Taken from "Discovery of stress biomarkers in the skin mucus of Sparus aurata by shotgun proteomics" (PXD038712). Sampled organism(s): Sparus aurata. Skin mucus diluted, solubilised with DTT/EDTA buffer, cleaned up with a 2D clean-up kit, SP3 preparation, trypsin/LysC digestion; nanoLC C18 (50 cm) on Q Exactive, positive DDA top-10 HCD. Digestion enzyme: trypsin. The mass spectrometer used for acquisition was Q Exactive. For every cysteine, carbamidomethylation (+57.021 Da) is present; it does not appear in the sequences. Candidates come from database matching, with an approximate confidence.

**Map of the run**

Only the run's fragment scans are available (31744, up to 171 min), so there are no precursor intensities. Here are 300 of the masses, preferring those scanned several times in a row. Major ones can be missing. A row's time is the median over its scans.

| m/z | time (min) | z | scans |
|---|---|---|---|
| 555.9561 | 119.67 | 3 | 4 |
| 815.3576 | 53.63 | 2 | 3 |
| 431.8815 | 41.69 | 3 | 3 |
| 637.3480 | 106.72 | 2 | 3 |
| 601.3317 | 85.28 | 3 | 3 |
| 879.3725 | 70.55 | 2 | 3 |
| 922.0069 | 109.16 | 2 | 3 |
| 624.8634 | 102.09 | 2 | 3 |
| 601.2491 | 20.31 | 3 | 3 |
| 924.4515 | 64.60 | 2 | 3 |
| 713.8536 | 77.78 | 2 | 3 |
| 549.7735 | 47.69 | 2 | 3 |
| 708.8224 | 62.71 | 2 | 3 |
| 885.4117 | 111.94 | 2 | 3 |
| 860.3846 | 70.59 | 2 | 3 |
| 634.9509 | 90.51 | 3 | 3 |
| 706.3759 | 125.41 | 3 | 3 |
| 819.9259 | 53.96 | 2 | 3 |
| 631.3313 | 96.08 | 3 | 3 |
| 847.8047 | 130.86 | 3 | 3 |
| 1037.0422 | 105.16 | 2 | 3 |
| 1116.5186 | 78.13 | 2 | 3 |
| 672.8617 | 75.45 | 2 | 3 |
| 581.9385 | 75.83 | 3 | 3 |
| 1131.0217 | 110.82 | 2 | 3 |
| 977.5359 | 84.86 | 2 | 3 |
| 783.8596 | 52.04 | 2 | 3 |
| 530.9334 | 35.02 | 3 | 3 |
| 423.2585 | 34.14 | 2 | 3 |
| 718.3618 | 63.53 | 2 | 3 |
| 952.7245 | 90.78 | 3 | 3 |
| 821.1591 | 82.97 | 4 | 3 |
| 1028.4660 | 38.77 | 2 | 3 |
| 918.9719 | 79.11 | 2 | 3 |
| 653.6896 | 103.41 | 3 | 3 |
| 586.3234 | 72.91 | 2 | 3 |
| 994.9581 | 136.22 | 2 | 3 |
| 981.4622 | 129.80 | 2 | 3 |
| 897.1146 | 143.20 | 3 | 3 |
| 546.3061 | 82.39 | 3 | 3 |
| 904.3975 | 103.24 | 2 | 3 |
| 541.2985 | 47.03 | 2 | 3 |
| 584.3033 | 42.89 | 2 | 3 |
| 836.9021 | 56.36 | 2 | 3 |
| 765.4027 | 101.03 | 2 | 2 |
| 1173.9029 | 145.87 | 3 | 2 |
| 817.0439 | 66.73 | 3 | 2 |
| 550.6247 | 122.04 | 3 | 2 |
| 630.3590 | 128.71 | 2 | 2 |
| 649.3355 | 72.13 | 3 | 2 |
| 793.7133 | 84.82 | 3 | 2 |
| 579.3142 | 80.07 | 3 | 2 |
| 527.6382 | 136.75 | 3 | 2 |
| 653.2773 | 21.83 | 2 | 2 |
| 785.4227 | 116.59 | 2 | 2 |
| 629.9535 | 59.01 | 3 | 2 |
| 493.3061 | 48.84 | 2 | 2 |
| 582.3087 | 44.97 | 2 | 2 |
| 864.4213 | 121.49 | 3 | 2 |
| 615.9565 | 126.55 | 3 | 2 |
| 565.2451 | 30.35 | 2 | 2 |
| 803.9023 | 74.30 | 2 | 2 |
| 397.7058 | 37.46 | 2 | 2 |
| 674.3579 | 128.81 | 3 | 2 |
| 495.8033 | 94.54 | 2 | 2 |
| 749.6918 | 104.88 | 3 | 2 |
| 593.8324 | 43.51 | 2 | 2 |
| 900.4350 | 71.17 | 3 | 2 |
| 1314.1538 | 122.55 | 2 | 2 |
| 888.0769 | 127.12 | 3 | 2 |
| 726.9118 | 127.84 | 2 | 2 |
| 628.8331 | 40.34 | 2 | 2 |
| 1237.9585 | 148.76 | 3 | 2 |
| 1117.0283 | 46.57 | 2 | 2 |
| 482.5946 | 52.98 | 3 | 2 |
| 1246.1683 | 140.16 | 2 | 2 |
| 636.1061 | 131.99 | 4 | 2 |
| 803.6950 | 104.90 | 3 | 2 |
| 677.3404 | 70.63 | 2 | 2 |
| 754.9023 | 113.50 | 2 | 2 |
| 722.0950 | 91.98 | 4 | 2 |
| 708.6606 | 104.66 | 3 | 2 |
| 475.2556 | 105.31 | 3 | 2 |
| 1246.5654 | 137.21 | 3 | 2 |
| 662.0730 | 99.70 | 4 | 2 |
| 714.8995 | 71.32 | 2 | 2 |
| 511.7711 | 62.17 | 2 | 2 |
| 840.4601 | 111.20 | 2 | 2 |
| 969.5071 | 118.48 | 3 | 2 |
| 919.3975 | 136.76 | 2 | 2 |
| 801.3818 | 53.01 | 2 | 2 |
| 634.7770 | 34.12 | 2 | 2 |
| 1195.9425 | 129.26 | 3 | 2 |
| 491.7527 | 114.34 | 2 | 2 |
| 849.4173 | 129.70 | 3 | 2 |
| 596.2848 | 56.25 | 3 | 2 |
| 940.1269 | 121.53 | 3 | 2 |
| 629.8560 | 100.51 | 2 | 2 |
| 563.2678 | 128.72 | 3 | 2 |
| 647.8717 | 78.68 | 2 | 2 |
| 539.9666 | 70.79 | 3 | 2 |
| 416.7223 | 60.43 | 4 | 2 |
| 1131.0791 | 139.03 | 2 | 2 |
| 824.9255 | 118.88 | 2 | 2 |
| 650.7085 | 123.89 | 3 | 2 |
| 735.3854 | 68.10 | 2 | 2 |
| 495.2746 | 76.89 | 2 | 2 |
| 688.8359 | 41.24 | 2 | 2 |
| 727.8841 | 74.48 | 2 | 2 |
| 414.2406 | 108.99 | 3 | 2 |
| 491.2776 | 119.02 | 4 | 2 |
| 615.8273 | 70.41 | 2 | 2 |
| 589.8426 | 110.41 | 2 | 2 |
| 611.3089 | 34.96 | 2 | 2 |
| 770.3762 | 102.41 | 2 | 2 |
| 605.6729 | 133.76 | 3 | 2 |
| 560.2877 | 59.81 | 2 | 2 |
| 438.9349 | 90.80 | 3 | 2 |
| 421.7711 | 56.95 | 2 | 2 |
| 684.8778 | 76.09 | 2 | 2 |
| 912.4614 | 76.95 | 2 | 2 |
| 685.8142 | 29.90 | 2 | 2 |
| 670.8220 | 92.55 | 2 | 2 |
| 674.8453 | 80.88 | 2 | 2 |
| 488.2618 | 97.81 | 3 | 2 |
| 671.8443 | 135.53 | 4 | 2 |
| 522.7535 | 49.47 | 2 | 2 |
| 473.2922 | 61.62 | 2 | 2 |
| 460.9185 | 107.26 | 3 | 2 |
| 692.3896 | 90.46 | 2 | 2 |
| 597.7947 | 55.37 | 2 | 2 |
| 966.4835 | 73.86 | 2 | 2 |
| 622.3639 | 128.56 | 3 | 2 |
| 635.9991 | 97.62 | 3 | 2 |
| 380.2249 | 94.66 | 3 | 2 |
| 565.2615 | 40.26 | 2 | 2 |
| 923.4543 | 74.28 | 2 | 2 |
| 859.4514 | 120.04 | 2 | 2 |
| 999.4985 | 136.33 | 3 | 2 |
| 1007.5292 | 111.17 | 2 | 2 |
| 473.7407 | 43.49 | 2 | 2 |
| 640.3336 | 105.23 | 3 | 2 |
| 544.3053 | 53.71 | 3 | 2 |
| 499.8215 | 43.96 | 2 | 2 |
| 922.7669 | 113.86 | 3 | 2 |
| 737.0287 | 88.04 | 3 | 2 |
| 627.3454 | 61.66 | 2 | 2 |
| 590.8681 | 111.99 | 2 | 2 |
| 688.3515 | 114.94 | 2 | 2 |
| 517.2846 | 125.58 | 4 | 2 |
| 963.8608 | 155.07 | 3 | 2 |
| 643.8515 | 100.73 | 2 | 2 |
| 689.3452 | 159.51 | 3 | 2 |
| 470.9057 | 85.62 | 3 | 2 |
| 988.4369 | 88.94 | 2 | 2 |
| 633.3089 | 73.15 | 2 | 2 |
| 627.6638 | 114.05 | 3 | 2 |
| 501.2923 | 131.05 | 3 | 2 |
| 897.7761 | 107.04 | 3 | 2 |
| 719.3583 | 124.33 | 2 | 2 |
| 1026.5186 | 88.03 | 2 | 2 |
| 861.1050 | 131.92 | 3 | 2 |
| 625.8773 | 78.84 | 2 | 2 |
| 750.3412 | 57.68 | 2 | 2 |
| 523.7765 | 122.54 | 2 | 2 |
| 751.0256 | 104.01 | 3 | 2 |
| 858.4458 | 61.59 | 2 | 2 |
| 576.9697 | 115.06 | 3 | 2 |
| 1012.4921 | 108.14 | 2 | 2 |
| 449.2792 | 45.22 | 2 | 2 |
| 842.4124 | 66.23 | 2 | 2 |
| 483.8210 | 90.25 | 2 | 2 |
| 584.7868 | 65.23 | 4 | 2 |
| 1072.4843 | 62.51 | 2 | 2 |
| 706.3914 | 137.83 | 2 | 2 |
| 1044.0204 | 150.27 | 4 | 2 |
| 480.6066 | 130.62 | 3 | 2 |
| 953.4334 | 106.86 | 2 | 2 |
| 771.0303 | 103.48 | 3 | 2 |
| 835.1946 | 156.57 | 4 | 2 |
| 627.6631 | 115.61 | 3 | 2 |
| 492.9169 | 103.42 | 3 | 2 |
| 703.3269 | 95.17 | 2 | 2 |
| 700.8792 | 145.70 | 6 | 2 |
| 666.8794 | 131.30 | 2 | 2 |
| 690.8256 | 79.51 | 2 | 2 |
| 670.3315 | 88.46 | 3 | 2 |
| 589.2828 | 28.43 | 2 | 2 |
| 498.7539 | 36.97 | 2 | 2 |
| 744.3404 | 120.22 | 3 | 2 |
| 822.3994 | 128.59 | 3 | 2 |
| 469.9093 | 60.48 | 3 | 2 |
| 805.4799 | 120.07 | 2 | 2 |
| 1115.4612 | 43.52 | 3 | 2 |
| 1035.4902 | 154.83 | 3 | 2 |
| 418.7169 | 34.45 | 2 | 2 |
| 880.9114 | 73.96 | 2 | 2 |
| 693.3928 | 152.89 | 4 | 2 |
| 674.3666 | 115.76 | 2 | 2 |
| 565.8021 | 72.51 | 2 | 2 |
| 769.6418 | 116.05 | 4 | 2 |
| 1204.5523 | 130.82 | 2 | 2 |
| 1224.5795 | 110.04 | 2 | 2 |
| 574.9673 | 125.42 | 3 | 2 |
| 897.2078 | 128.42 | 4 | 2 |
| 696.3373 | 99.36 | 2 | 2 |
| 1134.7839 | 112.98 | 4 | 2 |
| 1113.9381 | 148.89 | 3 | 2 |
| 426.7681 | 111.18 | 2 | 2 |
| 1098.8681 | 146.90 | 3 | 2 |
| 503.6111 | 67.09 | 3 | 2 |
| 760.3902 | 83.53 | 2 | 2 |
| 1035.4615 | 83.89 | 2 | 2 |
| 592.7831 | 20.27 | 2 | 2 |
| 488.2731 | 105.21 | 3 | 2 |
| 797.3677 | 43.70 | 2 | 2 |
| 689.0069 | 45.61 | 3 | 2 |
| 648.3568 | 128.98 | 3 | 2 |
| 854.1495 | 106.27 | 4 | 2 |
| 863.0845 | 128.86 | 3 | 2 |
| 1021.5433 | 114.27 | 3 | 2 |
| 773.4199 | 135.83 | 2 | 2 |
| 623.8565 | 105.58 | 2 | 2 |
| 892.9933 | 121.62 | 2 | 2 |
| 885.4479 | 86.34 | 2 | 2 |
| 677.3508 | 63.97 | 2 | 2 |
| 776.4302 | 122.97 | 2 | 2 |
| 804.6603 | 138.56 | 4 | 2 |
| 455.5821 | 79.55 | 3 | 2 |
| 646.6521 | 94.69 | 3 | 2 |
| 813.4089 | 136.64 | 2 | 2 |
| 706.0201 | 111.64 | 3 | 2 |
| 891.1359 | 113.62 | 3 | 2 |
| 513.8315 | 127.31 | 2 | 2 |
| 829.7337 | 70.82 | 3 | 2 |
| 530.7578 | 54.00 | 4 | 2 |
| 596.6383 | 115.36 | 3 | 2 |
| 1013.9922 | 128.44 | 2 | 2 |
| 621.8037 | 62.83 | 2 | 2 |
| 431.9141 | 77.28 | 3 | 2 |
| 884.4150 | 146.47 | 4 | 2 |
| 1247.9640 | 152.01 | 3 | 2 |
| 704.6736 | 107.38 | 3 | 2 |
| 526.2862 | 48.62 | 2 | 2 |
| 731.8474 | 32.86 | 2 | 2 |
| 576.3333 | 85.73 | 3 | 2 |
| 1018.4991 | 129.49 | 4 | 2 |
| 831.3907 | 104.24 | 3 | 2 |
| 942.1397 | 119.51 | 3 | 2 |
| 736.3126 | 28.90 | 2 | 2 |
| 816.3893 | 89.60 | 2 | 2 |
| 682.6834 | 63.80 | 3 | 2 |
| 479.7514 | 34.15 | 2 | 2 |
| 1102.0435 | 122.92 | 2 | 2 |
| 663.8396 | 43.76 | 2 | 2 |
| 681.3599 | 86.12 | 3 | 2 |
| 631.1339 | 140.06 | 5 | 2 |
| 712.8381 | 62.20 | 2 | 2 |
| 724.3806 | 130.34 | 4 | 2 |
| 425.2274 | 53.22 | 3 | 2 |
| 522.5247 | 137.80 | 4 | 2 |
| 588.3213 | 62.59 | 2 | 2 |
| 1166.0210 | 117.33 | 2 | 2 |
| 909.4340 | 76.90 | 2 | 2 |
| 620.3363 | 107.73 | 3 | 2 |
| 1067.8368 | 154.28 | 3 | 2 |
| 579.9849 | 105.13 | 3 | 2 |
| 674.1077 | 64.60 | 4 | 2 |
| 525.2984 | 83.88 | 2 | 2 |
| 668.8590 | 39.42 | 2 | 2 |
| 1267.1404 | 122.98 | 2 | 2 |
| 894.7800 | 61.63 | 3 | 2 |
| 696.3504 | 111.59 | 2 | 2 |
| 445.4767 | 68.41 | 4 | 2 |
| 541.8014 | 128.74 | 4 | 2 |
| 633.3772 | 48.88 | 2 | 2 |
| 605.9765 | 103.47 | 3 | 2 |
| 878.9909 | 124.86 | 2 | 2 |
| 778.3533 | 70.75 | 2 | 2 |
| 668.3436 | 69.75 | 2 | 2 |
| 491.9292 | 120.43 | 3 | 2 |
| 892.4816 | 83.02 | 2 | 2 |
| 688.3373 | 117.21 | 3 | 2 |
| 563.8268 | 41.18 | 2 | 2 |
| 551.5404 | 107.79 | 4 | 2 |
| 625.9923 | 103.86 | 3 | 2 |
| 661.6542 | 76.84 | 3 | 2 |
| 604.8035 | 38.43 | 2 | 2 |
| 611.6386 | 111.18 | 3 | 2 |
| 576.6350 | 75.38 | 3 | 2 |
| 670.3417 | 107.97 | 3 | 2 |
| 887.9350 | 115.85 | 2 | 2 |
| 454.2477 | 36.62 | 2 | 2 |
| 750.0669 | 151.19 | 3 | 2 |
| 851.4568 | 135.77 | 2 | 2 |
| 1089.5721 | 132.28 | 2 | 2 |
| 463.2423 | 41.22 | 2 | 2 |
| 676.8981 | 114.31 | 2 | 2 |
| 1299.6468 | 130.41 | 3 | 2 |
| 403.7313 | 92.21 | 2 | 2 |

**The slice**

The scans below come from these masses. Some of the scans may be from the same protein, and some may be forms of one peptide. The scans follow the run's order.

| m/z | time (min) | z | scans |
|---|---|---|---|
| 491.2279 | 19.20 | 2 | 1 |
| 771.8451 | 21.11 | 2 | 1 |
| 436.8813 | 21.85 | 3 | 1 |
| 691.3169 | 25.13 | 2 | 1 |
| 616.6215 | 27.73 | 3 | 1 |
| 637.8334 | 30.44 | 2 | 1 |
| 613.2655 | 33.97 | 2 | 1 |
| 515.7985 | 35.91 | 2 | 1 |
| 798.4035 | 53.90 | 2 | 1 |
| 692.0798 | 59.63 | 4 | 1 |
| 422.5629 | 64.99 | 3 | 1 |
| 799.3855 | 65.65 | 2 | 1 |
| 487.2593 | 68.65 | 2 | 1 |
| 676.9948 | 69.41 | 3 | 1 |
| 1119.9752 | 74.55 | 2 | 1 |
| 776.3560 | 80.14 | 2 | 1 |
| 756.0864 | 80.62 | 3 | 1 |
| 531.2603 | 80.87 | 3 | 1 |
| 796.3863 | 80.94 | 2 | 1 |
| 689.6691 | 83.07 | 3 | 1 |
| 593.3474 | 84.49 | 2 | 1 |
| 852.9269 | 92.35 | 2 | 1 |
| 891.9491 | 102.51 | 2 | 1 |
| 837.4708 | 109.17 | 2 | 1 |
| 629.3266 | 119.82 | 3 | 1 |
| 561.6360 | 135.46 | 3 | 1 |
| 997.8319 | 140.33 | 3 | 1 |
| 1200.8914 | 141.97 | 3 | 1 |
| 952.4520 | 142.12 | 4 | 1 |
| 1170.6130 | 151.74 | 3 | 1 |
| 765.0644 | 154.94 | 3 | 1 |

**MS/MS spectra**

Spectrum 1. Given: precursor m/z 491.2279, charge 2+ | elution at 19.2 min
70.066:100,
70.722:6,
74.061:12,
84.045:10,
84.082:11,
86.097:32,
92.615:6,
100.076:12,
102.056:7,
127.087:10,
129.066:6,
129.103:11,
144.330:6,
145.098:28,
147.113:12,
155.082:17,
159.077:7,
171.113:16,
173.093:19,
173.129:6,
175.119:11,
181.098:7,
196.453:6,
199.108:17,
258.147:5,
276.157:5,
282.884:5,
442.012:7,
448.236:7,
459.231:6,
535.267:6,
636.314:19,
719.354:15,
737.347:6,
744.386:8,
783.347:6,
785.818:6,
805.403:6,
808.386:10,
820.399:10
Explained peaks:
m/z 175.12: y1
m/z 448.24: y4
m/z 535.27: y5
m/z 636.31: y6
m/z 783.35: y7
m/z 199.11: b2
m/z 719.35: y7-CH4SO
m/z 820.40: y8-CH4SO
m/z 181.10: b2-H2O
m/z 171.11: a2
m/z 459.23: p-CH4SO++
m/z 70.07: immonium P
m/z 74.06: immonium T
Candidate peptides:
1. PTM(ox)TSAAMR | very strong, 99%
From: Aldo-keto reductase family 7, member A3 (aflatoxin aldehyde reductase) (AKR7L, A0A671VY32)

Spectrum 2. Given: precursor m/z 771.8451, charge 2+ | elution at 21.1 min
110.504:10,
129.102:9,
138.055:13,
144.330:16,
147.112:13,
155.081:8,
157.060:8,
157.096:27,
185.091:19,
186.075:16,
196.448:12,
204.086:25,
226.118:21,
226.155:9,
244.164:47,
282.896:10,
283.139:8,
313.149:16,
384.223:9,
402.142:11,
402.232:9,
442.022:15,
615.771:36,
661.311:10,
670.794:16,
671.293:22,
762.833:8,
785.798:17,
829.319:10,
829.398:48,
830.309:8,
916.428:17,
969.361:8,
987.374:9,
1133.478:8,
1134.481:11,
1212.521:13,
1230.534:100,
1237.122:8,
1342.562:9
Explained peaks:
m/z 147.11: y1
m/z 244.16: y2
m/z 402.23: y4
m/z 661.31: y7
m/z 829.40: y9
m/z 916.43: y10
m/z 1133.48: y12
m/z 1230.53: y13
m/z 615.77: y13++
m/z 185.09: b2
m/z 313.15: b3
m/z 129.10: y1-H2O
m/z 226.16: y2-H2O
m/z 384.22: y4-H2O
m/z 1212.52: y13-H2O
m/z 670.79: y14-H2O++
m/z 671.29: y14-NH3++
m/z 157.10: a2
m/z 762.83: p-H2O++
m/z 155.08: int(PG)
m/z 226.12: int(PQ)
m/z 283.14: int(QPG)
m/z 402.14: int(PGCS)
m/z 1134.48: y12 isotope
Candidate peptides:
1. SPQPGCSPAGSDGTPK | very strong, 99%
From: Nipped-B protein (NIPBL, A0A671VCF3)

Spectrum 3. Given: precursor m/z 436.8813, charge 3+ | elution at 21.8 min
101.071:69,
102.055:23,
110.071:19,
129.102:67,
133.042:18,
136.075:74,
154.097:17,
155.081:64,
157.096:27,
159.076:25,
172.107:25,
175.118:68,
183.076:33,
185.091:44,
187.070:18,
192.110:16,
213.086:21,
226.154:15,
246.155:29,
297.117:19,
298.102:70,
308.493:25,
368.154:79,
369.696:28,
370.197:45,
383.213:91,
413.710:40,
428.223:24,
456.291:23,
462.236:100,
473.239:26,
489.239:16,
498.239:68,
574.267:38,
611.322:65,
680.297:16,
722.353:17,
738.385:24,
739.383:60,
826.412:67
Explained peaks:
m/z 175.12: y1
m/z 246.16: y2
m/z 383.21: y3
m/z 192.11: y3++
m/z 498.24: y4
m/z 611.32: y5
m/z 739.38: y6
m/z 370.20: y6++
m/z 826.41: y7
m/z 413.71: y7++
m/z 462.24: y8++
m/z 722.35: y6-NH3
m/z 489.24: y9-NH3++
m/z 183.08: b2-NH3
m/z 297.12: b3-H2O
m/z 298.10: b3-NH3
m/z 368.15: b4-H2O
m/z 680.30: b7-H2O
m/z 101.07: a1
m/z 172.11: a2
m/z 157.10: int(PS-CO)
m/z 159.08: int(AD-CO)
m/z 185.09: int(PS)
m/z 187.07: int(AD)
m/z 110.07: immonium H
Candidate peptides:
1. QADAPSQLDHAR | very strong, 99%
From: Apolipoprotein A-I (apoa1, O42175)

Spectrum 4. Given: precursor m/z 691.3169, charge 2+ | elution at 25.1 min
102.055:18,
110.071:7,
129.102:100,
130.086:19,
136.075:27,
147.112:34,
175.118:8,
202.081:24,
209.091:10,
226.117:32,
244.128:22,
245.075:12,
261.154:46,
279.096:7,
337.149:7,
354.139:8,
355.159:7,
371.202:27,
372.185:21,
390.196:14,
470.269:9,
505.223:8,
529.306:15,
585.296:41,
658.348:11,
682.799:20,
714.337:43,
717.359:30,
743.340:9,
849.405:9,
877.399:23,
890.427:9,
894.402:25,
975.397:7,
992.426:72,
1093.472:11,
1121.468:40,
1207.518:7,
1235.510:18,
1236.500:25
Explained peaks:
m/z 147.11: y1
m/z 261.15: y2
m/z 390.20: y3
m/z 505.22: y4
m/z 371.20: b3
m/z 470.27: b4
m/z 585.30: b5
m/z 714.34: b6
m/z 877.40: b7
m/z 992.43: b8
m/z 1121.47: b9
m/z 1235.51: b10
m/z 129.10: y1-H2O
m/z 130.09: y1-NH3
m/z 244.13: y2-NH3
m/z 372.19: y3-H2O
m/z 975.40: b8-NH3
m/z 849.41: a7
m/z 1093.47: a9
m/z 1207.52: a10
m/z 682.80: p-NH3++
m/z 245.08: int(DE)
m/z 279.10: int(YD)
m/z 102.06: immonium E
m/z 136.08: immonium Y
Candidate peptides:
1. RVDVDEYDENK | very strong, 99%
From: Actin-related protein 2/3 complex subunit 5 (ARPC5, A0A671W2C8)

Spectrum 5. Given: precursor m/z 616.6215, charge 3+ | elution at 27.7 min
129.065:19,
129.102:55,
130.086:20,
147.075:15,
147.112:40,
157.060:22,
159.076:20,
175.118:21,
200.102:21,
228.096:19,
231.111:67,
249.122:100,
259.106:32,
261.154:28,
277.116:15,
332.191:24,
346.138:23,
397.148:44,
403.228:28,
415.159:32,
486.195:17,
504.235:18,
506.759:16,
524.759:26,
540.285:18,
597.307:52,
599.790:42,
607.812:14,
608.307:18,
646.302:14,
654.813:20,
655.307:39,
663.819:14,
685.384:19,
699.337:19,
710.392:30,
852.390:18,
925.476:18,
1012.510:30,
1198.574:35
Explained peaks:
m/z 147.11: y1
m/z 261.15: y2
m/z 332.19: y3
m/z 403.23: y4
m/z 540.29: y5
m/z 597.31: y6
m/z 710.39: y7
m/z 925.48: y9
m/z 1012.51: y10
m/z 506.76: y10++
m/z 1198.57: y12
m/z 599.79: y12++
m/z 663.82: y13++
m/z 699.34: y14++
m/z 277.12: b2
m/z 129.10: y1-H2O
m/z 130.09: y1-NH3
m/z 654.81: y13-H2O++
m/z 655.31: y13-NH3++
m/z 259.11: b2-H2O
m/z 346.14: b3-H2O
m/z 249.12: a2
m/z 159.08: int(SA)
m/z 200.10: int(AQ)
Candidate peptides:
1. EFSSAQGESSQLGHAANK | very strong, 99%
From: Specifically androgen-regulated gene protein-like (LOC115584679, A0A671Y3W9)

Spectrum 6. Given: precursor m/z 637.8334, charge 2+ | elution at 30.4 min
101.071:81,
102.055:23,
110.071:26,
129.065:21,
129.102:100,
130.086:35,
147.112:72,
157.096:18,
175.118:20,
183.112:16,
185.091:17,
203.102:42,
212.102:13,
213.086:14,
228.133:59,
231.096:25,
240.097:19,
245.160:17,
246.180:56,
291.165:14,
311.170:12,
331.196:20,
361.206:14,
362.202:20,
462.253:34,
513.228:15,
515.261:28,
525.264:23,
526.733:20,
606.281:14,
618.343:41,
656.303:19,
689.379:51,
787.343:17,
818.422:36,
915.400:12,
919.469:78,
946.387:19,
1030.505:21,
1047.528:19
Explained peaks:
m/z 147.11: y1
m/z 246.18: y2
m/z 361.21: y3
m/z 462.25: y4
m/z 618.34: y6
m/z 689.38: y7
m/z 818.42: y8
m/z 919.47: y9
m/z 1047.53: y10
m/z 129.07: b2
m/z 228.13: b3
m/z 129.10: y1-H2O
m/z 130.09: y1-NH3
m/z 1030.51: y10-NH3
m/z 515.26: y10-H2O++
m/z 101.07: a2
m/z 157.10: int(GV)
m/z 102.06: immonium E
Candidate peptides:
1. AGVQTEAGVTDVK | very strong, 99%
From: Methylosome protein WDR77 (wdr77, A0A671TSP8)
Another precursor seems to contribute: TEQQMMYAGSK [z=2] - b2 231.10, y3 291.17, y4 362.20, y5 525.26, y6 656.30, y7 787.34, y8 915.40

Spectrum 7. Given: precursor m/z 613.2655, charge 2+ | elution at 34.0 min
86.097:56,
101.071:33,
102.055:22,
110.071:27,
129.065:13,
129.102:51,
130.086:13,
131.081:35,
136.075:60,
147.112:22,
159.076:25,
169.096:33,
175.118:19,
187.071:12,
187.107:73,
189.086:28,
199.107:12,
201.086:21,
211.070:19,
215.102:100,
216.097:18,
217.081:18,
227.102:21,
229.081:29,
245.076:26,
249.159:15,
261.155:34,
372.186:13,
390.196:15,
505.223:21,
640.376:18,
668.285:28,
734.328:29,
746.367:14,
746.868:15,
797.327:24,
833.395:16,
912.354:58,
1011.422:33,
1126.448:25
Relative to scan 4, this peptide measures about 156.10 Da lighter. Shared peaks include that scan's y1, y2, y3 and y4. Moved by the same mass: that scan's b3 to 215.10 (b2 here).
Explained peaks:
m/z 147.11: y1
m/z 261.16: y2
m/z 390.20: y3
m/z 505.22: y4
m/z 668.29: y5
m/z 797.33: y6
m/z 912.35: y7
m/z 1011.42: y8
m/z 1126.45: y9
m/z 215.10: b2
m/z 129.10: y1-H2O
m/z 130.09: y1-NH3
m/z 372.19: y3-H2O
m/z 187.11: a2
m/z 217.08: int(DE-CO)
m/z 245.08: int(DE)
m/z 102.06: immonium E
m/z 136.08: immonium Y
Candidate peptides:
1. VDVDEYDENK | very strong, 99%
From: Actin-related protein 2/3 complex subunit 5 (ARPC5, A0A671W2C8)

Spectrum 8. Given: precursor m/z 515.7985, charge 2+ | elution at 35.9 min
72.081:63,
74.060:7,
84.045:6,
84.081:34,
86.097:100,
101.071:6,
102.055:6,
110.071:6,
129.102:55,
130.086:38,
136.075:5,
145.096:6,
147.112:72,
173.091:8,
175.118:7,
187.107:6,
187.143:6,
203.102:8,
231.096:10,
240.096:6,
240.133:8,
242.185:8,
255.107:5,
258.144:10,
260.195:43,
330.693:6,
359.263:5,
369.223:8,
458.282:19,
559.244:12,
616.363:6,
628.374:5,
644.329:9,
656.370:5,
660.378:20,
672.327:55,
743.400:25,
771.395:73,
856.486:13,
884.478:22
Explained peaks:
m/z 147.11: y1
m/z 260.20: y2
m/z 359.26: y3
m/z 458.28: y8++
m/z 559.24: b5
m/z 672.33: b6
m/z 771.40: b7
m/z 884.48: b8
m/z 129.10: y1-H2O
m/z 130.09: y1-NH3
m/z 242.19: y2-H2O
m/z 255.11: b2-NH3
m/z 644.33: a6
m/z 743.40: a7
m/z 856.49: a8
m/z 72.08: immonium V
m/z 84.05: immonium E-H2O
m/z 84.08: immonium K-NH3
m/z 86.10: immonium L/I
m/z 102.06: immonium E
Candidate peptides:
1. DRAESLVLK | very strong, 99%
From: Actin-related protein 2/3 complex subunit 5 (ARPC5, A0A671W2C8)

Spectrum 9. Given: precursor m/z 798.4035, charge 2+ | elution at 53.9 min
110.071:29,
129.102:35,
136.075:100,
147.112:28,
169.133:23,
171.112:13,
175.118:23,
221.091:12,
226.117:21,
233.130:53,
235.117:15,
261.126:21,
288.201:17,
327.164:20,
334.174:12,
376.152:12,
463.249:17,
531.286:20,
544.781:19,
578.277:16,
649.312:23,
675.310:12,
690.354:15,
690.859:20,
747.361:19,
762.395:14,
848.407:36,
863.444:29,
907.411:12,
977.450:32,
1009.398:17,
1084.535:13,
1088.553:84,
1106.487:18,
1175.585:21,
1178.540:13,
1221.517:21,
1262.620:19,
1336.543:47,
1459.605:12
Explained peaks:
m/z 147.11: y1
m/z 463.25: y4
m/z 578.28: y5
m/z 649.31: y6
m/z 762.40: y7
m/z 863.44: y8
m/z 1088.55: y10
m/z 544.78: y10++
m/z 1175.59: y11
m/z 1262.62: y12
m/z 171.11: b2
m/z 334.17: b3
m/z 129.10: y1-H2O
m/z 221.09: int(GY)
m/z 226.12: int(PQ)
m/z 327.16: int(PQT)
m/z 136.08: immonium Y
Candidate peptides:
1. IGYSSPQTLADQSTK | strong, 90%
From: long-chain-fatty-acid--CoA ligase (ACSL3, A0A671XZQ8)
Another precursor seems to contribute: M(ox)LDDEETTDNELR [z=2] - y1 175.12, b2 261.13, y2 288.20, b3 376.15, y4 531.29, y6 747.36, y7 848.41, y8 977.45, y9 1106.49, y10 1221.52, y11 1336.54

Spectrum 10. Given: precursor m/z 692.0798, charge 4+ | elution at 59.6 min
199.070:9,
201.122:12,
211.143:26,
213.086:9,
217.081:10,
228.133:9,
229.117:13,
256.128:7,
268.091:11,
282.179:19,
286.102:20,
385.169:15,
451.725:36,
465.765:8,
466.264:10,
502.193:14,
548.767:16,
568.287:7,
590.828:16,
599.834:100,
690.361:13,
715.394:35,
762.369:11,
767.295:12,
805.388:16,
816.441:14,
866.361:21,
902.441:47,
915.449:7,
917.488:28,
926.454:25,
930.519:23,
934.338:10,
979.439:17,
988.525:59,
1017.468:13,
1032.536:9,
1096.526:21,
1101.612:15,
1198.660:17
Explained peaks:
m/z 690.36: y6
m/z 805.39: y7
m/z 902.44: y8
m/z 451.73: y8++
m/z 1017.47: y9
m/z 930.52: b9
m/z 465.77: b9++
m/z 256.13: int(PAS)
m/z 282.18: int(LPA)
m/z 502.19: int(PASMD)
Candidate peptides:
1. KKPSSSTTLPASMDTSEDPDTEEALK | weak, 60%
From: Striatin (STRN, A0A671UC45), if the peptide is right

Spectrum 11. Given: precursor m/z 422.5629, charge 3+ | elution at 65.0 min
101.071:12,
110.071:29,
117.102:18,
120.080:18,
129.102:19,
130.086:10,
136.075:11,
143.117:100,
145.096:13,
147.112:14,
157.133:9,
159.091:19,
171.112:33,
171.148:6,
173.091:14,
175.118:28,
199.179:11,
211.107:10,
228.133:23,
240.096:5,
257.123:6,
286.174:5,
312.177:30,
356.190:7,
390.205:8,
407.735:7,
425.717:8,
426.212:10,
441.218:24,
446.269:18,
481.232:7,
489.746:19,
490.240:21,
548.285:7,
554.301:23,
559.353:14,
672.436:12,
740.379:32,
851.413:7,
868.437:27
Explained peaks:
m/z 175.12: y1
m/z 312.18: y2
m/z 441.22: y3
m/z 554.30: y4
m/z 740.38: y5
m/z 868.44: y6
m/z 548.29: y8++
m/z 171.11: b2
m/z 851.41: y6-NH3
m/z 425.72: y6-H2O++
m/z 426.21: y6-NH3++
m/z 489.75: y7-H2O++
m/z 490.24: y7-NH3++
m/z 143.12: a2
m/z 228.13: int(VQ)
m/z 257.12: int(QQ)
m/z 356.19: int(VQQ)
m/z 101.07: immonium Q
m/z 110.07: immonium H
m/z 159.09: immonium W
Candidate peptides:
1. AVVQQWLEHR | very strong, 99%
From: Eukaryotic translation elongation factor 1 epsilon 1 (EEF1E1, A0A671VQ13)

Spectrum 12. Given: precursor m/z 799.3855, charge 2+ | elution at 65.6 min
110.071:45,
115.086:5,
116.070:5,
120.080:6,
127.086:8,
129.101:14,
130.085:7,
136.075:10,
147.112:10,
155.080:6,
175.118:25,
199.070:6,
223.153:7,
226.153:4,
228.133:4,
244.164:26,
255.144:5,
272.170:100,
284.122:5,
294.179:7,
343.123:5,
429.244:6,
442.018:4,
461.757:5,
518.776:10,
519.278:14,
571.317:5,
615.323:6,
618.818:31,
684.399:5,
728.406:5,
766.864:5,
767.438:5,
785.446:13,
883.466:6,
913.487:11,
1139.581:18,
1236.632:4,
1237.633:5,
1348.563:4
Explained peaks:
m/z 147.11: y1
m/z 244.16: y2
m/z 429.24: y4
m/z 615.32: y5
m/z 728.41: y6
m/z 913.49: y8
m/z 1139.58: y10
m/z 1236.63: y11
m/z 618.82: y11++
m/z 129.10: y1-H2O
m/z 130.09: y1-NH3
m/z 226.15: y2-H2O
m/z 199.07: b2-H2O
m/z 343.12: b4-H2O
m/z 284.12: int(PEG)
m/z 1237.63: y11 isotope
Candidate peptides:
1. ESSGPPEGQLWGQPK picked at isotope +1 | very strong, 99%
From: Nipped-B protein (NIPBL, A0A671VCF3)

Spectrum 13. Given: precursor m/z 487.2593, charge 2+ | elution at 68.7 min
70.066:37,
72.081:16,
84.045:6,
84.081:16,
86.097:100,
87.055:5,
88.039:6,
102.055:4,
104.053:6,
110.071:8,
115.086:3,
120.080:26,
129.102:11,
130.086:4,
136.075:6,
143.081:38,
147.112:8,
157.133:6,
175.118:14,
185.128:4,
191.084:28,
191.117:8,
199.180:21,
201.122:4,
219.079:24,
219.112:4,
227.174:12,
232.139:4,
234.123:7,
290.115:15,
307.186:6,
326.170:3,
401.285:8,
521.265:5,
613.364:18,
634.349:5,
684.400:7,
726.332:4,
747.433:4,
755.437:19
Explained peaks:
m/z 175.12: y1
m/z 401.29: y3
m/z 613.36: y5
m/z 307.19: y5++
m/z 684.40: y6
m/z 755.44: y7
m/z 219.08: b2
m/z 290.12: b3
m/z 191.08: a2
m/z 115.09: int(AA-CO)
m/z 143.08: int(AA)
m/z 199.18: int(LL-CO)
m/z 227.17: int(LL)
m/z 326.17: int(PDL)
m/z 70.07: immonium P
m/z 86.10: immonium L/I
m/z 88.04: immonium D
m/z 104.05: immonium M
Candidate peptides:
1. SMAAPDLLR | very strong, 99%
From: non-specific serine/threonine protein kinase (TP53RK, A0A671YH52)

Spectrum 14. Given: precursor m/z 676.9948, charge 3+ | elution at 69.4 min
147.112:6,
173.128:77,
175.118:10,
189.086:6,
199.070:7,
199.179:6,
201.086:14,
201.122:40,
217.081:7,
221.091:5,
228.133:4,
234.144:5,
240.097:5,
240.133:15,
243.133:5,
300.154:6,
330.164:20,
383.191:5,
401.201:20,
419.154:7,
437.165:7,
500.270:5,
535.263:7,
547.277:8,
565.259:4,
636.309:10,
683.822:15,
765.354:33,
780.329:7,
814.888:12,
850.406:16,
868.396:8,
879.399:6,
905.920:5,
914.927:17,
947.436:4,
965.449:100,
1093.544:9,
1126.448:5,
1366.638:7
Against scan 1, the neutral mass is about 1047.52 Da heavier. The peaks in common include scan 1's y1, y5 and y6.
Explained peaks:
m/z 175.12: y1
m/z 535.26: y5
m/z 636.31: y6
m/z 868.40: y8
m/z 965.45: y9
m/z 1093.54: y10
m/z 547.28: y10++
m/z 1366.64: y13
m/z 683.82: y13++
m/z 765.35: y14++
m/z 814.89: y15++
m/z 850.41: y16++
m/z 914.93: y17++
m/z 201.12: b2
m/z 330.16: b3
m/z 401.20: b4
m/z 500.27: b5
m/z 947.44: y9-H2O
m/z 905.92: y17-H2O++
m/z 383.19: b4-H2O
m/z 173.13: a2
m/z 189.09: int(TS)
m/z 199.07: int(SE-H2O)
m/z 201.09: int(EA)
m/z 217.08: int(SE)
m/z 221.09: int(YG)
m/z 243.13: int(LE)
m/z 300.15: int(EAV)
m/z 437.17: int(YGSE)
Candidate peptides:
1. SLEAVYGSEKPTMTSAAMR | very strong, 99%
From: Aldo-keto reductase family 7, member A3 (aflatoxin aldehyde reductase) (AKR7L, A0A671VY32)

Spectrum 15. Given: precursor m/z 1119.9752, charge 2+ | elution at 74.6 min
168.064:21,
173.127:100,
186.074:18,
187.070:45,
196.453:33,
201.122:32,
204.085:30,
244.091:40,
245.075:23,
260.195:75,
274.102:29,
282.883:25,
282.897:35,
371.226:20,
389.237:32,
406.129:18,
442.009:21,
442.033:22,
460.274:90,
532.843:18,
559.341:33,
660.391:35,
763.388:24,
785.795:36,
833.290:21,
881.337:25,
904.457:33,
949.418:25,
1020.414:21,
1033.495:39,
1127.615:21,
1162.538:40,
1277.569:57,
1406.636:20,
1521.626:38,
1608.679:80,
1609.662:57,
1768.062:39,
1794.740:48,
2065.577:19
Explained peaks:
m/z 260.20: y2
m/z 389.24: y3
m/z 460.27: y4
m/z 559.34: y5
m/z 660.39: y6
m/z 904.46: y8
m/z 1033.50: y9
m/z 1162.54: y10
m/z 1277.57: y11
m/z 1521.63: y13
m/z 1608.68: y14
m/z 1794.74: y16
m/z 201.12: b2
m/z 371.23: y3-H2O
m/z 173.13: a2
m/z 187.07: int(GE)
m/z 244.09: int(GGE)
m/z 245.08: int(DE)
m/z 274.10: int(GES)
Candidate peptides:
1. SIGGEGESDEDEEDETVAELK picked at isotope +1 | very strong, 99%
From: 1-phosphatidylinositol 4,5-bisphosphate phosphodiesterase (PLCB3, A0A671Z142)

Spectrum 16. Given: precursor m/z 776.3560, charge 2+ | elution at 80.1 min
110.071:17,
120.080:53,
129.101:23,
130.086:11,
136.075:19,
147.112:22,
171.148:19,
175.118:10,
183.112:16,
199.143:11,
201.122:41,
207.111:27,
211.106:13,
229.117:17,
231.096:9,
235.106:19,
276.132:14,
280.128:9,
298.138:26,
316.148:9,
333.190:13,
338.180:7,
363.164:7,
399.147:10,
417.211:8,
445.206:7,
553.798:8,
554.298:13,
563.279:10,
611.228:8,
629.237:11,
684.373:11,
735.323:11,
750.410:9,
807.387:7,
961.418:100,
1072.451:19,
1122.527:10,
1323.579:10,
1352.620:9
Explained peaks:
m/z 147.11: y1
m/z 333.19: y2
m/z 563.28: y4
m/z 735.32: y6
m/z 961.42: y8
m/z 1323.58: y11
m/z 229.12: b2
m/z 316.15: b3
m/z 129.10: y1-H2O
m/z 130.09: y1-NH3
m/z 211.11: b2-H2O
m/z 298.14: b3-H2O
m/z 445.21: b4-H2O
m/z 1072.45: b10-H2O
m/z 201.12: a2
m/z 207.11: int(SF-CO)
m/z 231.10: int(TE)
m/z 235.11: int(SF)
m/z 276.13: int(FQ)
m/z 363.16: int(SFQ)
m/z 399.15: int(PEGD)
m/z 629.24: int(PEGDTE)
m/z 120.08: immonium F
Candidate peptides:
1. EVSFQPEGDTEWK | strong, 90%
From: Complement component 1 Q subcomponent-binding protein, mitochondrial (C1QBP, A0A671TRC9)

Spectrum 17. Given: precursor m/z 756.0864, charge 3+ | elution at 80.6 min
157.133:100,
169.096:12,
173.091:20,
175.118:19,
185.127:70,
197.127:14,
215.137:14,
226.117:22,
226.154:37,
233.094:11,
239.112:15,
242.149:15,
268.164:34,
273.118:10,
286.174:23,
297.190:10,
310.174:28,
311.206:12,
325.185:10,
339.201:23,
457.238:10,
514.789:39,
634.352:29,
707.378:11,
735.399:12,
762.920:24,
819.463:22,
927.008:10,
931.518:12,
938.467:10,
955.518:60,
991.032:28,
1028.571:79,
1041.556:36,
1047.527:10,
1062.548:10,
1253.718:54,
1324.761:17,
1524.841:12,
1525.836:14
Explained peaks:
m/z 310.17: y2
m/z 634.35: y6
m/z 735.40: y7
m/z 931.52: y9
m/z 1028.57: y10
m/z 514.79: y10++
m/z 1253.72: y12
m/z 1324.76: y13
m/z 1524.84: y15
m/z 762.92: y15++
m/z 819.46: y16++
m/z 927.01: y18++
m/z 955.52: y19++
m/z 991.03: y20++
m/z 1041.56: y21++
m/z 185.13: b2
m/z 286.17: b3
m/z 268.16: b3-H2O
m/z 339.20: b4-H2O
m/z 157.13: a2
m/z 169.10: int(AP)
m/z 173.09: int(TA)
m/z 197.13: int(PV)
m/z 215.14: int(LT)
m/z 226.12: int(PGA)
m/z 226.15: int(PK)
m/z 242.15: int(QI)
m/z 273.12: int(GSQ)
m/z 297.19: int(APK)
m/z 325.19: int(PGAV)
m/z 1525.84: y15 isotope
Candidate peptides:
1. ALTAGSQIAEAPKPPVTPGAVYK | very strong, 99%
From: NADH dehydrogenase [ubiquinone] 1 alpha subcomplex subunit 7 (NDUFA7, A0A671UP13)

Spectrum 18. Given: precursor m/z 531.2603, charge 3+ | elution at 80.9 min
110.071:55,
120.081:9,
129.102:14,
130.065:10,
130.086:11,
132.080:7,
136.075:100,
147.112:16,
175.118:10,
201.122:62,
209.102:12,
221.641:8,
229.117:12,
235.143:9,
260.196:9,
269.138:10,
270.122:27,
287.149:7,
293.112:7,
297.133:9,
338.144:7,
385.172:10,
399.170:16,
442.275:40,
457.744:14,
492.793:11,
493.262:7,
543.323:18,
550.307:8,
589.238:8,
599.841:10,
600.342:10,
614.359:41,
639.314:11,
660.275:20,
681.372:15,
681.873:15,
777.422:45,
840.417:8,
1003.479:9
Explained peaks:
m/z 175.12: y1
m/z 442.28: y4
m/z 221.64: y4++
m/z 543.32: y5
m/z 614.36: y6
m/z 777.42: y7
m/z 457.74: y8++
m/z 493.26: y9++
m/z 639.31: y11++
m/z 297.13: b2-H2O
m/z 589.24: b4-H2O
m/z 660.28: b5-H2O
m/z 399.17: b6-H2O++
m/z 287.15: a2
m/z 209.10: int(AH)
m/z 293.11: int(YE)
m/z 338.14: int(EAH)
m/z 110.07: immonium H
m/z 136.08: immonium Y
Candidate peptides:
1. QWYEAHYATPLGR | very strong, 99%
From: 40S ribosomal protein S8 (RPS8, A0A671WHK1)

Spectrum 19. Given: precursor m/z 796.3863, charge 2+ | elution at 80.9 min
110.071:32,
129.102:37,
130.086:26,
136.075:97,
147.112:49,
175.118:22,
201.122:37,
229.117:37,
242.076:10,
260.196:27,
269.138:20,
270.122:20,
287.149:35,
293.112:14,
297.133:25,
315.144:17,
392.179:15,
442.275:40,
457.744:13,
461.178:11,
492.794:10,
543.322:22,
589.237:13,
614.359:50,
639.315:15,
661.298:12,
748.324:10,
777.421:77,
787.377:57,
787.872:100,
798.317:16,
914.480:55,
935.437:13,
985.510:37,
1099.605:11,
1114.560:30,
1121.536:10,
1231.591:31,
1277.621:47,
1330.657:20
Same neutral mass as scan 18, at another charge and at about the same time. Shared peaks include scan 18's y1, y4, y5, y6, y7, y8++ and y11++.
Explained peaks:
m/z 175.12: y1
m/z 442.28: y4
m/z 543.32: y5
m/z 614.36: y6
m/z 777.42: y7
m/z 914.48: y8
m/z 457.74: y8++
m/z 985.51: y9
m/z 1114.56: y10
m/z 1277.62: y11
m/z 639.32: y11++
m/z 315.14: b2
m/z 297.13: b2-H2O
m/z 461.18: b3-NH3
m/z 589.24: b4-H2O
m/z 798.32: b6-NH3
m/z 287.15: a2
m/z 787.38: p-H2O++
m/z 787.87: p-NH3++
m/z 293.11: int(YE)
m/z 110.07: immonium H
m/z 136.08: immonium Y
Candidate peptides:
1. QWYEAHYATPLGR | very strong, 99%
From: 40S ribosomal protein S8 (RPS8, A0A671WHK1)
Another precursor seems to contribute: DLYVDGRPSVEVLK [z=2] - y1 147.11, b2 229.12, y2 260.20, b3 392.18, y10 1099.61, b11 1231.59, b12 1330.66

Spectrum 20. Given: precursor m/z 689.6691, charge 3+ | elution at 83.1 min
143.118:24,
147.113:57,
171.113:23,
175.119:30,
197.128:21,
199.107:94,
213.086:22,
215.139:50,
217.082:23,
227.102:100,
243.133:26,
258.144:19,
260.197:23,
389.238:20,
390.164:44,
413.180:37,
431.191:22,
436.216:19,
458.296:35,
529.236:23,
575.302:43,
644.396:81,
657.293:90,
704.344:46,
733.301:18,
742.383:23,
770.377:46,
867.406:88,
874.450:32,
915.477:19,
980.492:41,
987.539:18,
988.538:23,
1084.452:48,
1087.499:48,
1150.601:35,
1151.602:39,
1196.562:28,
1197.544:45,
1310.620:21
Explained peaks:
m/z 147.11: y1
m/z 389.24: y3
m/z 575.30: y5
m/z 704.34: y6
m/z 867.41: y7
m/z 980.49: y8
m/z 1196.56: y10
m/z 529.24: b4
m/z 657.29: b5
m/z 770.38: b6
m/z 436.22: b7++
m/z 1087.50: b9
m/z 258.14: y2-H2O
m/z 742.38: a6
Candidate peptides:
1. QRDEQITSELYEADLEK | very strong, 99%
From: G kinase anchoring protein 1 (GKAP1, A0A671V6F0)
Another precursor seems to contribute: PEYLDDPSVLTK [z=2] - b2 227.10, b3 390.16, y6 644.40, b6 733.30, y8 874.45, y9 987.54, y10 1150.60

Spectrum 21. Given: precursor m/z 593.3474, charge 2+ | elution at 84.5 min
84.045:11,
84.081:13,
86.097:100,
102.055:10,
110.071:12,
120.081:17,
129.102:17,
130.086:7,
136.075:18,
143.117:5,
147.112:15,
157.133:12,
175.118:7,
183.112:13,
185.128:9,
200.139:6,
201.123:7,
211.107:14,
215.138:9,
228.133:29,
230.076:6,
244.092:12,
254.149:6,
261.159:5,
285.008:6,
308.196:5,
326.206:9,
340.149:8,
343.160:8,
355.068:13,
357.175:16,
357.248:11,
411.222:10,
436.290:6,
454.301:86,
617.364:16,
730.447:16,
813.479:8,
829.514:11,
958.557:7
Explained peaks:
m/z 147.11: y1
m/z 357.25: y3
m/z 454.30: y4
m/z 617.36: y5
m/z 730.45: y6
m/z 829.51: y7
m/z 958.56: y8
m/z 228.13: b2
m/z 357.18: b3
m/z 129.10: y1-H2O
m/z 130.09: y1-NH3
m/z 436.29: y4-H2O
m/z 211.11: b2-NH3
m/z 340.15: b3-NH3
m/z 200.14: a2
m/z 244.09: int(NE)
m/z 308.20: int(PPL)
m/z 343.16: int(NEV)
m/z 84.05: immonium E-H2O
m/z 84.08: immonium K-NH3
m/z 86.10: immonium L/I
m/z 102.06: immonium E
m/z 136.08: immonium Y
Candidate peptides:
1. LNEVLYPPLK | very strong, 99%
From: 1-phosphatidylinositol 4,5-bisphosphate phosphodiesterase (PLCB3, A0A671Z142)

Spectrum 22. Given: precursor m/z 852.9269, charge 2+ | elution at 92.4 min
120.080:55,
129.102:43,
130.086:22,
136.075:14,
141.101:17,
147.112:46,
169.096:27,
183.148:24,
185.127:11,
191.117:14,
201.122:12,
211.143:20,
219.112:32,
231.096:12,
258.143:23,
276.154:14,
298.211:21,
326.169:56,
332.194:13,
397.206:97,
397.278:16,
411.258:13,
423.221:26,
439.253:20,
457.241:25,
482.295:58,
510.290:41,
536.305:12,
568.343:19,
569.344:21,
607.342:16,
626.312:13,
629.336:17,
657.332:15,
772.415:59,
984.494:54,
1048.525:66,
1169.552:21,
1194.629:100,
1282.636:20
Explained peaks:
m/z 147.11: y1
m/z 276.15: y2
m/z 423.22: y3
m/z 536.31: y4
m/z 607.34: y5
m/z 1048.53: y9
m/z 219.11: b2
m/z 332.19: b3
m/z 657.33: b6
m/z 1169.55: b11
m/z 1282.64: b12
m/z 129.10: y1-H2O
m/z 130.09: y1-NH3
m/z 258.14: y2-H2O
m/z 191.12: a2
m/z 629.34: a6
m/z 626.31: int(PNTEAL)
m/z 120.08: immonium F
Candidate peptides:
1. AFLSTHPNTEALFEK | strong, 90%
From: non-specific serine/threonine protein kinase (TP53RK, A0A671YH52)
Another precursor seems to contribute: APLDIPIPDPAKEEAK [z=2] - b2 169.10, b4 397.21, b5 510.29, y7 772.42, y9 984.49, y11 1194.63

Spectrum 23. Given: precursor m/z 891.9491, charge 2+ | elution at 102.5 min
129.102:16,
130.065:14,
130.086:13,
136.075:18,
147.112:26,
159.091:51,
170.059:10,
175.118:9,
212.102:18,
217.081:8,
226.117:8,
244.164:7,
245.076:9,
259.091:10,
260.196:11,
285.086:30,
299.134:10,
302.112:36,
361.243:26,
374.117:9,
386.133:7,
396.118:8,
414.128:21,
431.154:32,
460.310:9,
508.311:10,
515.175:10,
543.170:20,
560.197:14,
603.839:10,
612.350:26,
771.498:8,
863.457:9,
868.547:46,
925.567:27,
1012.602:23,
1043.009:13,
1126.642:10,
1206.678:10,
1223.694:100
Explained peaks:
m/z 147.11: y1
m/z 260.20: y2
m/z 361.24: y3
m/z 460.31: y4
m/z 771.50: y7
m/z 868.55: y8
m/z 925.57: y9
m/z 1012.60: y10
m/z 1126.64: y11
m/z 1223.69: y12
m/z 612.35: y12++
m/z 302.11: b2
m/z 431.15: b3
m/z 560.20: b4
m/z 129.10: y1-H2O
m/z 130.09: y1-NH3
m/z 1206.68: y12-NH3
m/z 603.84: y12-NH3++
m/z 212.10: int(PN)
m/z 217.08: int(DE-CO)
m/z 245.08: int(DE)
m/z 259.09: int(EE)
m/z 299.13: int(PNS)
m/z 374.12: int(DEE)
m/z 508.31: int(PPTLV)
m/z 159.09: immonium W
Candidate peptides:
1. WDEEPNSGPPTLVTLK | very strong, 99%
From: 1-phosphatidylinositol 4,5-bisphosphate phosphodiesterase (PLCB3, A0A671Z142)

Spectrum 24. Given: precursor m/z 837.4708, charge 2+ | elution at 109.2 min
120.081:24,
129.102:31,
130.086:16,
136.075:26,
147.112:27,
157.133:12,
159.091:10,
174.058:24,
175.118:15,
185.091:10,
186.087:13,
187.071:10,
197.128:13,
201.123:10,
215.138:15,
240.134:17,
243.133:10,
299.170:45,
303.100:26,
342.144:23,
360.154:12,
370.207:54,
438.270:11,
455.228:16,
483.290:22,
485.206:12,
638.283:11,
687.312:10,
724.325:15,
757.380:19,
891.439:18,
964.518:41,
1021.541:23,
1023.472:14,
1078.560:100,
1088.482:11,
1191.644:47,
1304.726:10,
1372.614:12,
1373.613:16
Explained peaks:
m/z 175.12: y1
m/z 964.52: y10
m/z 1021.54: y11
m/z 1078.56: y12
m/z 1191.64: y13
m/z 1304.73: y14
m/z 299.17: b3
m/z 370.21: b4
m/z 483.29: b5
m/z 157.13: a2
m/z 185.09: int(PS)
m/z 186.09: int(NA)
m/z 201.12: int(LS)
Candidate peptides:
1. AINALLGGPGPLSGPSPR | strong, 90%
From: Nipped-B protein (NIPBL, A0A671VCF3)

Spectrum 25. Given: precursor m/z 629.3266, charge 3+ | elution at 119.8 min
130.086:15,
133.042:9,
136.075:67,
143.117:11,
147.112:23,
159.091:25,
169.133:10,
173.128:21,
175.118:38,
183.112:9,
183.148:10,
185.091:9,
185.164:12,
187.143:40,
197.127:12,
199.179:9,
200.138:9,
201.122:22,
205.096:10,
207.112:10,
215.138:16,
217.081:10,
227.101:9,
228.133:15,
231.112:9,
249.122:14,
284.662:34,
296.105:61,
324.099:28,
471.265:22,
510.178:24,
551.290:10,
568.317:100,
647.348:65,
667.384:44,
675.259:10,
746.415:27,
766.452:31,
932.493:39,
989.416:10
Explained peaks:
m/z 175.12: y1
m/z 471.27: y4
m/z 568.32: y5
m/z 284.66: y5++
m/z 667.38: y6
m/z 766.45: y7
m/z 551.29: y5-NH3
m/z 675.26: b6-H2O
m/z 989.42: b9-H2O
m/z 249.12: a2
Candidate peptides:
1. EFSEEALNSLVVPPAQR | strong, 90%
From: ADP-ribose pyrophosphatase, mitochondrial (NUDT9, A0A671U0Q1)

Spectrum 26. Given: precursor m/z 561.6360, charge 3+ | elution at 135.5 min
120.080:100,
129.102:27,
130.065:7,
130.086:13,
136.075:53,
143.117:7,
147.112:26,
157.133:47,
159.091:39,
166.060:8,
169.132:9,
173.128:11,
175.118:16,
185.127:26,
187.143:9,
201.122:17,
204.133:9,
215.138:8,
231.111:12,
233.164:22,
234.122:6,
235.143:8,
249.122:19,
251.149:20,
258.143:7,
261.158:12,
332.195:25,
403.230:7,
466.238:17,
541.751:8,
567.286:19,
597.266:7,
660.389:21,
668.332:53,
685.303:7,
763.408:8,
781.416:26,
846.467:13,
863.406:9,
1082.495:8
Explained peaks: none made
Candidate peptides: unassigned

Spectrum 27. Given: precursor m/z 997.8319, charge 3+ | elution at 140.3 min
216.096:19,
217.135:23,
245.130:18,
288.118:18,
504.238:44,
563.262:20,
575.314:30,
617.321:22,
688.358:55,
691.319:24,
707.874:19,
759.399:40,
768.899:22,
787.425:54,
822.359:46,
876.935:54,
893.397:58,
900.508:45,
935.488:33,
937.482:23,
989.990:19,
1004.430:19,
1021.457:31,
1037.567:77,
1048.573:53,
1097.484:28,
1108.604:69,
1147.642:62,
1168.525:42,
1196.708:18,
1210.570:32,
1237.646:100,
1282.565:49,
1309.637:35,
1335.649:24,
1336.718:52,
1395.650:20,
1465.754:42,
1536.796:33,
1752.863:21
Explained peaks:
m/z 563.26: y5
m/z 691.32: y6
m/z 822.36: y7
m/z 893.40: y8
m/z 1021.46: y9
m/z 1168.53: y10
m/z 1282.57: y11
m/z 1395.65: y12
m/z 935.49: b9
m/z 1048.57: b10
m/z 1147.64: b11
m/z 1004.43: y9-NH3
m/z 288.12: int(DTA)
Candidate peptides:
1. LVTVVHGNDLVNTSFLNFQAMQEDTAK | strong, 90%
From: 1-phosphatidylinositol 4,5-bisphosphate phosphodiesterase (PLCB3, A0A671Z142)

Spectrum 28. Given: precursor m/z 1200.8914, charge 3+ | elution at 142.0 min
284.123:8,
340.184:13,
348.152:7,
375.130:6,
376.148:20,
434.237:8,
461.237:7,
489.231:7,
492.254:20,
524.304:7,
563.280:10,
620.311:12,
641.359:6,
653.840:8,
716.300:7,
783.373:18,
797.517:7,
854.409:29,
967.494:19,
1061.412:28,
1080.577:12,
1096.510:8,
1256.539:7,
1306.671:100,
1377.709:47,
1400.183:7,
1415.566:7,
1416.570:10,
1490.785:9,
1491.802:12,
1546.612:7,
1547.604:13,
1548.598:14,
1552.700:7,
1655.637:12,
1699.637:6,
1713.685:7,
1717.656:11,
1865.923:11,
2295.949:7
Explained peaks: none made
Candidate peptides: unassigned

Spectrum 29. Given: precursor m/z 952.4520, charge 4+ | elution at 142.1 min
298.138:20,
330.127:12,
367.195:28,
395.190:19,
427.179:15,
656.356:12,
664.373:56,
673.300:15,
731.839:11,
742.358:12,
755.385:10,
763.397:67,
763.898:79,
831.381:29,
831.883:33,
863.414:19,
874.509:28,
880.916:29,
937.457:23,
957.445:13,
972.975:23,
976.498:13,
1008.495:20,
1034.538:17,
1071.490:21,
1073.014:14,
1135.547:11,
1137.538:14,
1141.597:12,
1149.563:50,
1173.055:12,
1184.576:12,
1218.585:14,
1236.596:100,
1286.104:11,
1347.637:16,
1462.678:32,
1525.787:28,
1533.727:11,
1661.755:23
Explained peaks:
m/z 1008.50: y8
m/z 1137.54: y9
m/z 1236.60: y10
m/z 957.45: y17++
m/z 1286.10: b24++
m/z 1218.59: y10-H2O
m/z 1533.73: y28-NH3++
Candidate peptides:
1. M(ox)FSDNLSEALEKLKLASTDSATDSVESCLDCLLK | very weak, 35%

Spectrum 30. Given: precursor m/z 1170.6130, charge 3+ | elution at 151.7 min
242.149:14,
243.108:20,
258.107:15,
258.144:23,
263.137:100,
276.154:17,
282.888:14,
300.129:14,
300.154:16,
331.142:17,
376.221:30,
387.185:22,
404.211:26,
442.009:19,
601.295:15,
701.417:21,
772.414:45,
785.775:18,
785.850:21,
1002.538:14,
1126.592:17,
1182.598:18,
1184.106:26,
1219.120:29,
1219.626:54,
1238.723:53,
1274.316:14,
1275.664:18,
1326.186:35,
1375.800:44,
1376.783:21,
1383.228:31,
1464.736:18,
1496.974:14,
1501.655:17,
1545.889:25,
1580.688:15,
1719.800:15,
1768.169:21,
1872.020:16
Explained peaks:
m/z 276.15: y2
m/z 404.21: y3
m/z 701.42: y6
m/z 1238.72: y11
m/z 1545.89: y14
m/z 1872.02: y16
m/z 1219.12: y21++
m/z 1275.66: y22++
m/z 1326.19: y23++
m/z 263.14: b2
m/z 376.22: b3
m/z 258.14: y2-H2O
m/z 387.19: y3-NH3
m/z 601.30: b6-NH3
m/z 242.15: int(QL)
m/z 243.11: int(NQ)
m/z 258.11: int(QE)
m/z 300.13: int(GNQ)
m/z 300.15: int(IAD)
m/z 1219.63: y21++ isotope
Candidate peptides:
1. VYLAGNQLTIADTFMYYGIHPLIVDLAIQEK | strong, 90%
From: Eukaryotic translation elongation factor 1 epsilon 1 (EEF1E1, A0A671VQ13)

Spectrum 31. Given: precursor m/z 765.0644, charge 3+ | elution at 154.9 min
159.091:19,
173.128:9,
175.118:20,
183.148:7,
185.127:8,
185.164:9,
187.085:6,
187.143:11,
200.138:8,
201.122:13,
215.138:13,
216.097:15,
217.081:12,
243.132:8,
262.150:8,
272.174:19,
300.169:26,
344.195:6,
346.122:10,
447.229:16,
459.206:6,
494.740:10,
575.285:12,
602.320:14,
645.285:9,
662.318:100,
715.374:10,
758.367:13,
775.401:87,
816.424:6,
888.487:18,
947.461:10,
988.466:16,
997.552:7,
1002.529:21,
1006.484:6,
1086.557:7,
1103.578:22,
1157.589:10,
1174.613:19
Explained peaks:
m/z 175.12: y1
m/z 262.15: y2
m/z 447.23: y4
m/z 575.29: y5
m/z 662.32: y6
m/z 775.40: y7
m/z 888.49: y8
m/z 1002.53: y9
m/z 1103.58: y10
m/z 1174.61: y11
m/z 300.17: b2
m/z 645.29: b5
m/z 758.37: b6
m/z 1006.48: b8
m/z 1086.56: y10-NH3
m/z 1157.59: y11-NH3
m/z 988.47: b8-H2O
m/z 272.17: a2
m/z 173.13: int(LS-CO)
m/z 185.13: int(LA)
m/z 187.14: int(TL-CO)
m/z 201.12: int(LS)
m/z 215.14: int(TL)
m/z 216.10: int(TN)
m/z 217.08: int(TD)
m/z 243.13: int(EL)
m/z 346.12: int(TDE)
m/z 459.21: int(TDEL)
m/z 159.09: immonium W
Candidate peptides:
1. IWTDELFTLATNLLSQNASR | very strong, 99%
From: 1-phosphatidylinositol 4,5-bisphosphate phosphodiesterase (PLCB3, A0A671Z142)

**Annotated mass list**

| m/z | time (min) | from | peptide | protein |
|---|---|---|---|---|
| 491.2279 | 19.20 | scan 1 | PTM(ox)TSAAMR | AKR7L |
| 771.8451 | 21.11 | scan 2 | SPQPGCSPAGSDGTPK | NIPBL |
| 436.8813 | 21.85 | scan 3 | QADAPSQLDHAR | apoa1 |
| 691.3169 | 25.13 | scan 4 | RVDVDEYDENK | ARPC5 |
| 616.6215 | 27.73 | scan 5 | EFSSAQGESSQLGHAANK | Specifically androgen-regulated gene protein-like (A0A671Y3W9) |
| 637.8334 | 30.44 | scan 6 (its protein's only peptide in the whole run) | AGVQTEAGVTDVK | wdr77 (rests on one peptide) |
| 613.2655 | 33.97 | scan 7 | VDVDEYDENK | ARPC5 |
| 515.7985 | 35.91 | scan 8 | DRAESLVLK | ARPC5 |
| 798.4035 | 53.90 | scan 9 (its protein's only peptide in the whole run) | IGYSSPQTLADQSTK | ACSL3 (rests on one peptide) |
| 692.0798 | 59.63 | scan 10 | KKPSSSTTLPASMDTSEDPDTEEALK (uncertain) | STRN, if the peptide is right |
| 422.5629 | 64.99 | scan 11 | AVVQQWLEHR | EEF1E1 |
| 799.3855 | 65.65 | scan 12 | ESSGPPEGQLWGQPK picked at isotope +1 | NIPBL |
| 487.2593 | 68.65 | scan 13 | SMAAPDLLR | TP53RK |
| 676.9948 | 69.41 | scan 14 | SLEAVYGSEKPTMTSAAMR | AKR7L |
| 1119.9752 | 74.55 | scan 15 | SIGGEGESDEDEEDETVAELK picked at isotope +1 | PLCB3 |
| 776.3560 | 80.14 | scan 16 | EVSFQPEGDTEWK | C1QBP |
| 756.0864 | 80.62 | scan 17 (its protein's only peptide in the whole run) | ALTAGSQIAEAPKPPVTPGAVYK | NDUFA7 (rests on one peptide) |
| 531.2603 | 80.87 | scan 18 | QWYEAHYATPLGR | RPS8 |
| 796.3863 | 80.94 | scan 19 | QWYEAHYATPLGR | RPS8 |
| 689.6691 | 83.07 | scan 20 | QRDEQITSELYEADLEK | GKAP1 |
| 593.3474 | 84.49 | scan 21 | LNEVLYPPLK | PLCB3 |
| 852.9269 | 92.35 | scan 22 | AFLSTHPNTEALFEK | TP53RK |
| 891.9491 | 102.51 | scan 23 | WDEEPNSGPPTLVTLK | PLCB3 |
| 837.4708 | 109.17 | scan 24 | AINALLGGPGPLSGPSPR | NIPBL |
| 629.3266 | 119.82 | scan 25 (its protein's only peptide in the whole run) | EFSEEALNSLVVPPAQR | NUDT9 (rests on one peptide) |
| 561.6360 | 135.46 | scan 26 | unassigned | - |
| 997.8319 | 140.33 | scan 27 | LVTVVHGNDLVNTSFLNFQAMQEDTAK | PLCB3 |
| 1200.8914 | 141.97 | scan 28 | unassigned | - |
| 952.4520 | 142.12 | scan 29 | M(ox)FSDNLSEALEKLKLASTDSATDSVESCLDCLLK (only a guess) | - |
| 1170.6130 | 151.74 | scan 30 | VYLAGNQLTIADTFMYYGIHPLIVDLAIQEK | EEF1E1 |
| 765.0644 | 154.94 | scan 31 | IWTDELFTLATNLLSQNASR | PLCB3 |

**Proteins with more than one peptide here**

- Scans 1 and 14: 2 peptides of Aldo-keto reductase family 7, member A3 (aflatoxin aldehyde reductase) (AKR7L, A0A671VY32). These scans cover residues 278-296 of its 358 residues.
- Scans 2, 12 and 24: 3 peptides of Nipped-B protein (NIPBL, A0A671VCF3). These scans cover residues 266-281, 691-705 and 2380-2397 of its 2537 residues.
- Scans 4, 7 and 8: 3 peptides of Actin-related protein 2/3 complex subunit 5 (ARPC5, A0A671W2C8). These scans cover residues 12-22 and 82-90 of its 160 residues.
- Scans 11 and 30: 2 peptides of Eukaryotic translation elongation factor 1 epsilon 1 (EEF1E1, A0A671VQ13). These scans cover residues 68-77 and 104-134 of its 173 residues.
- Scans 13 and 22: 2 peptides of non-specific serine/threonine protein kinase (TP53RK, A0A671YH52). These scans cover residues 6-14 and 189-203 of its 236 residues.
- Scans 15, 21, 23, 27 and 31: 5 peptides of 1-phosphatidylinositol 4,5-bisphosphate phosphodiesterase (PLCB3, A0A671Z142). These scans cover residues 31-46, 105-151, 261-270 and 530-550 of its 1262 residues.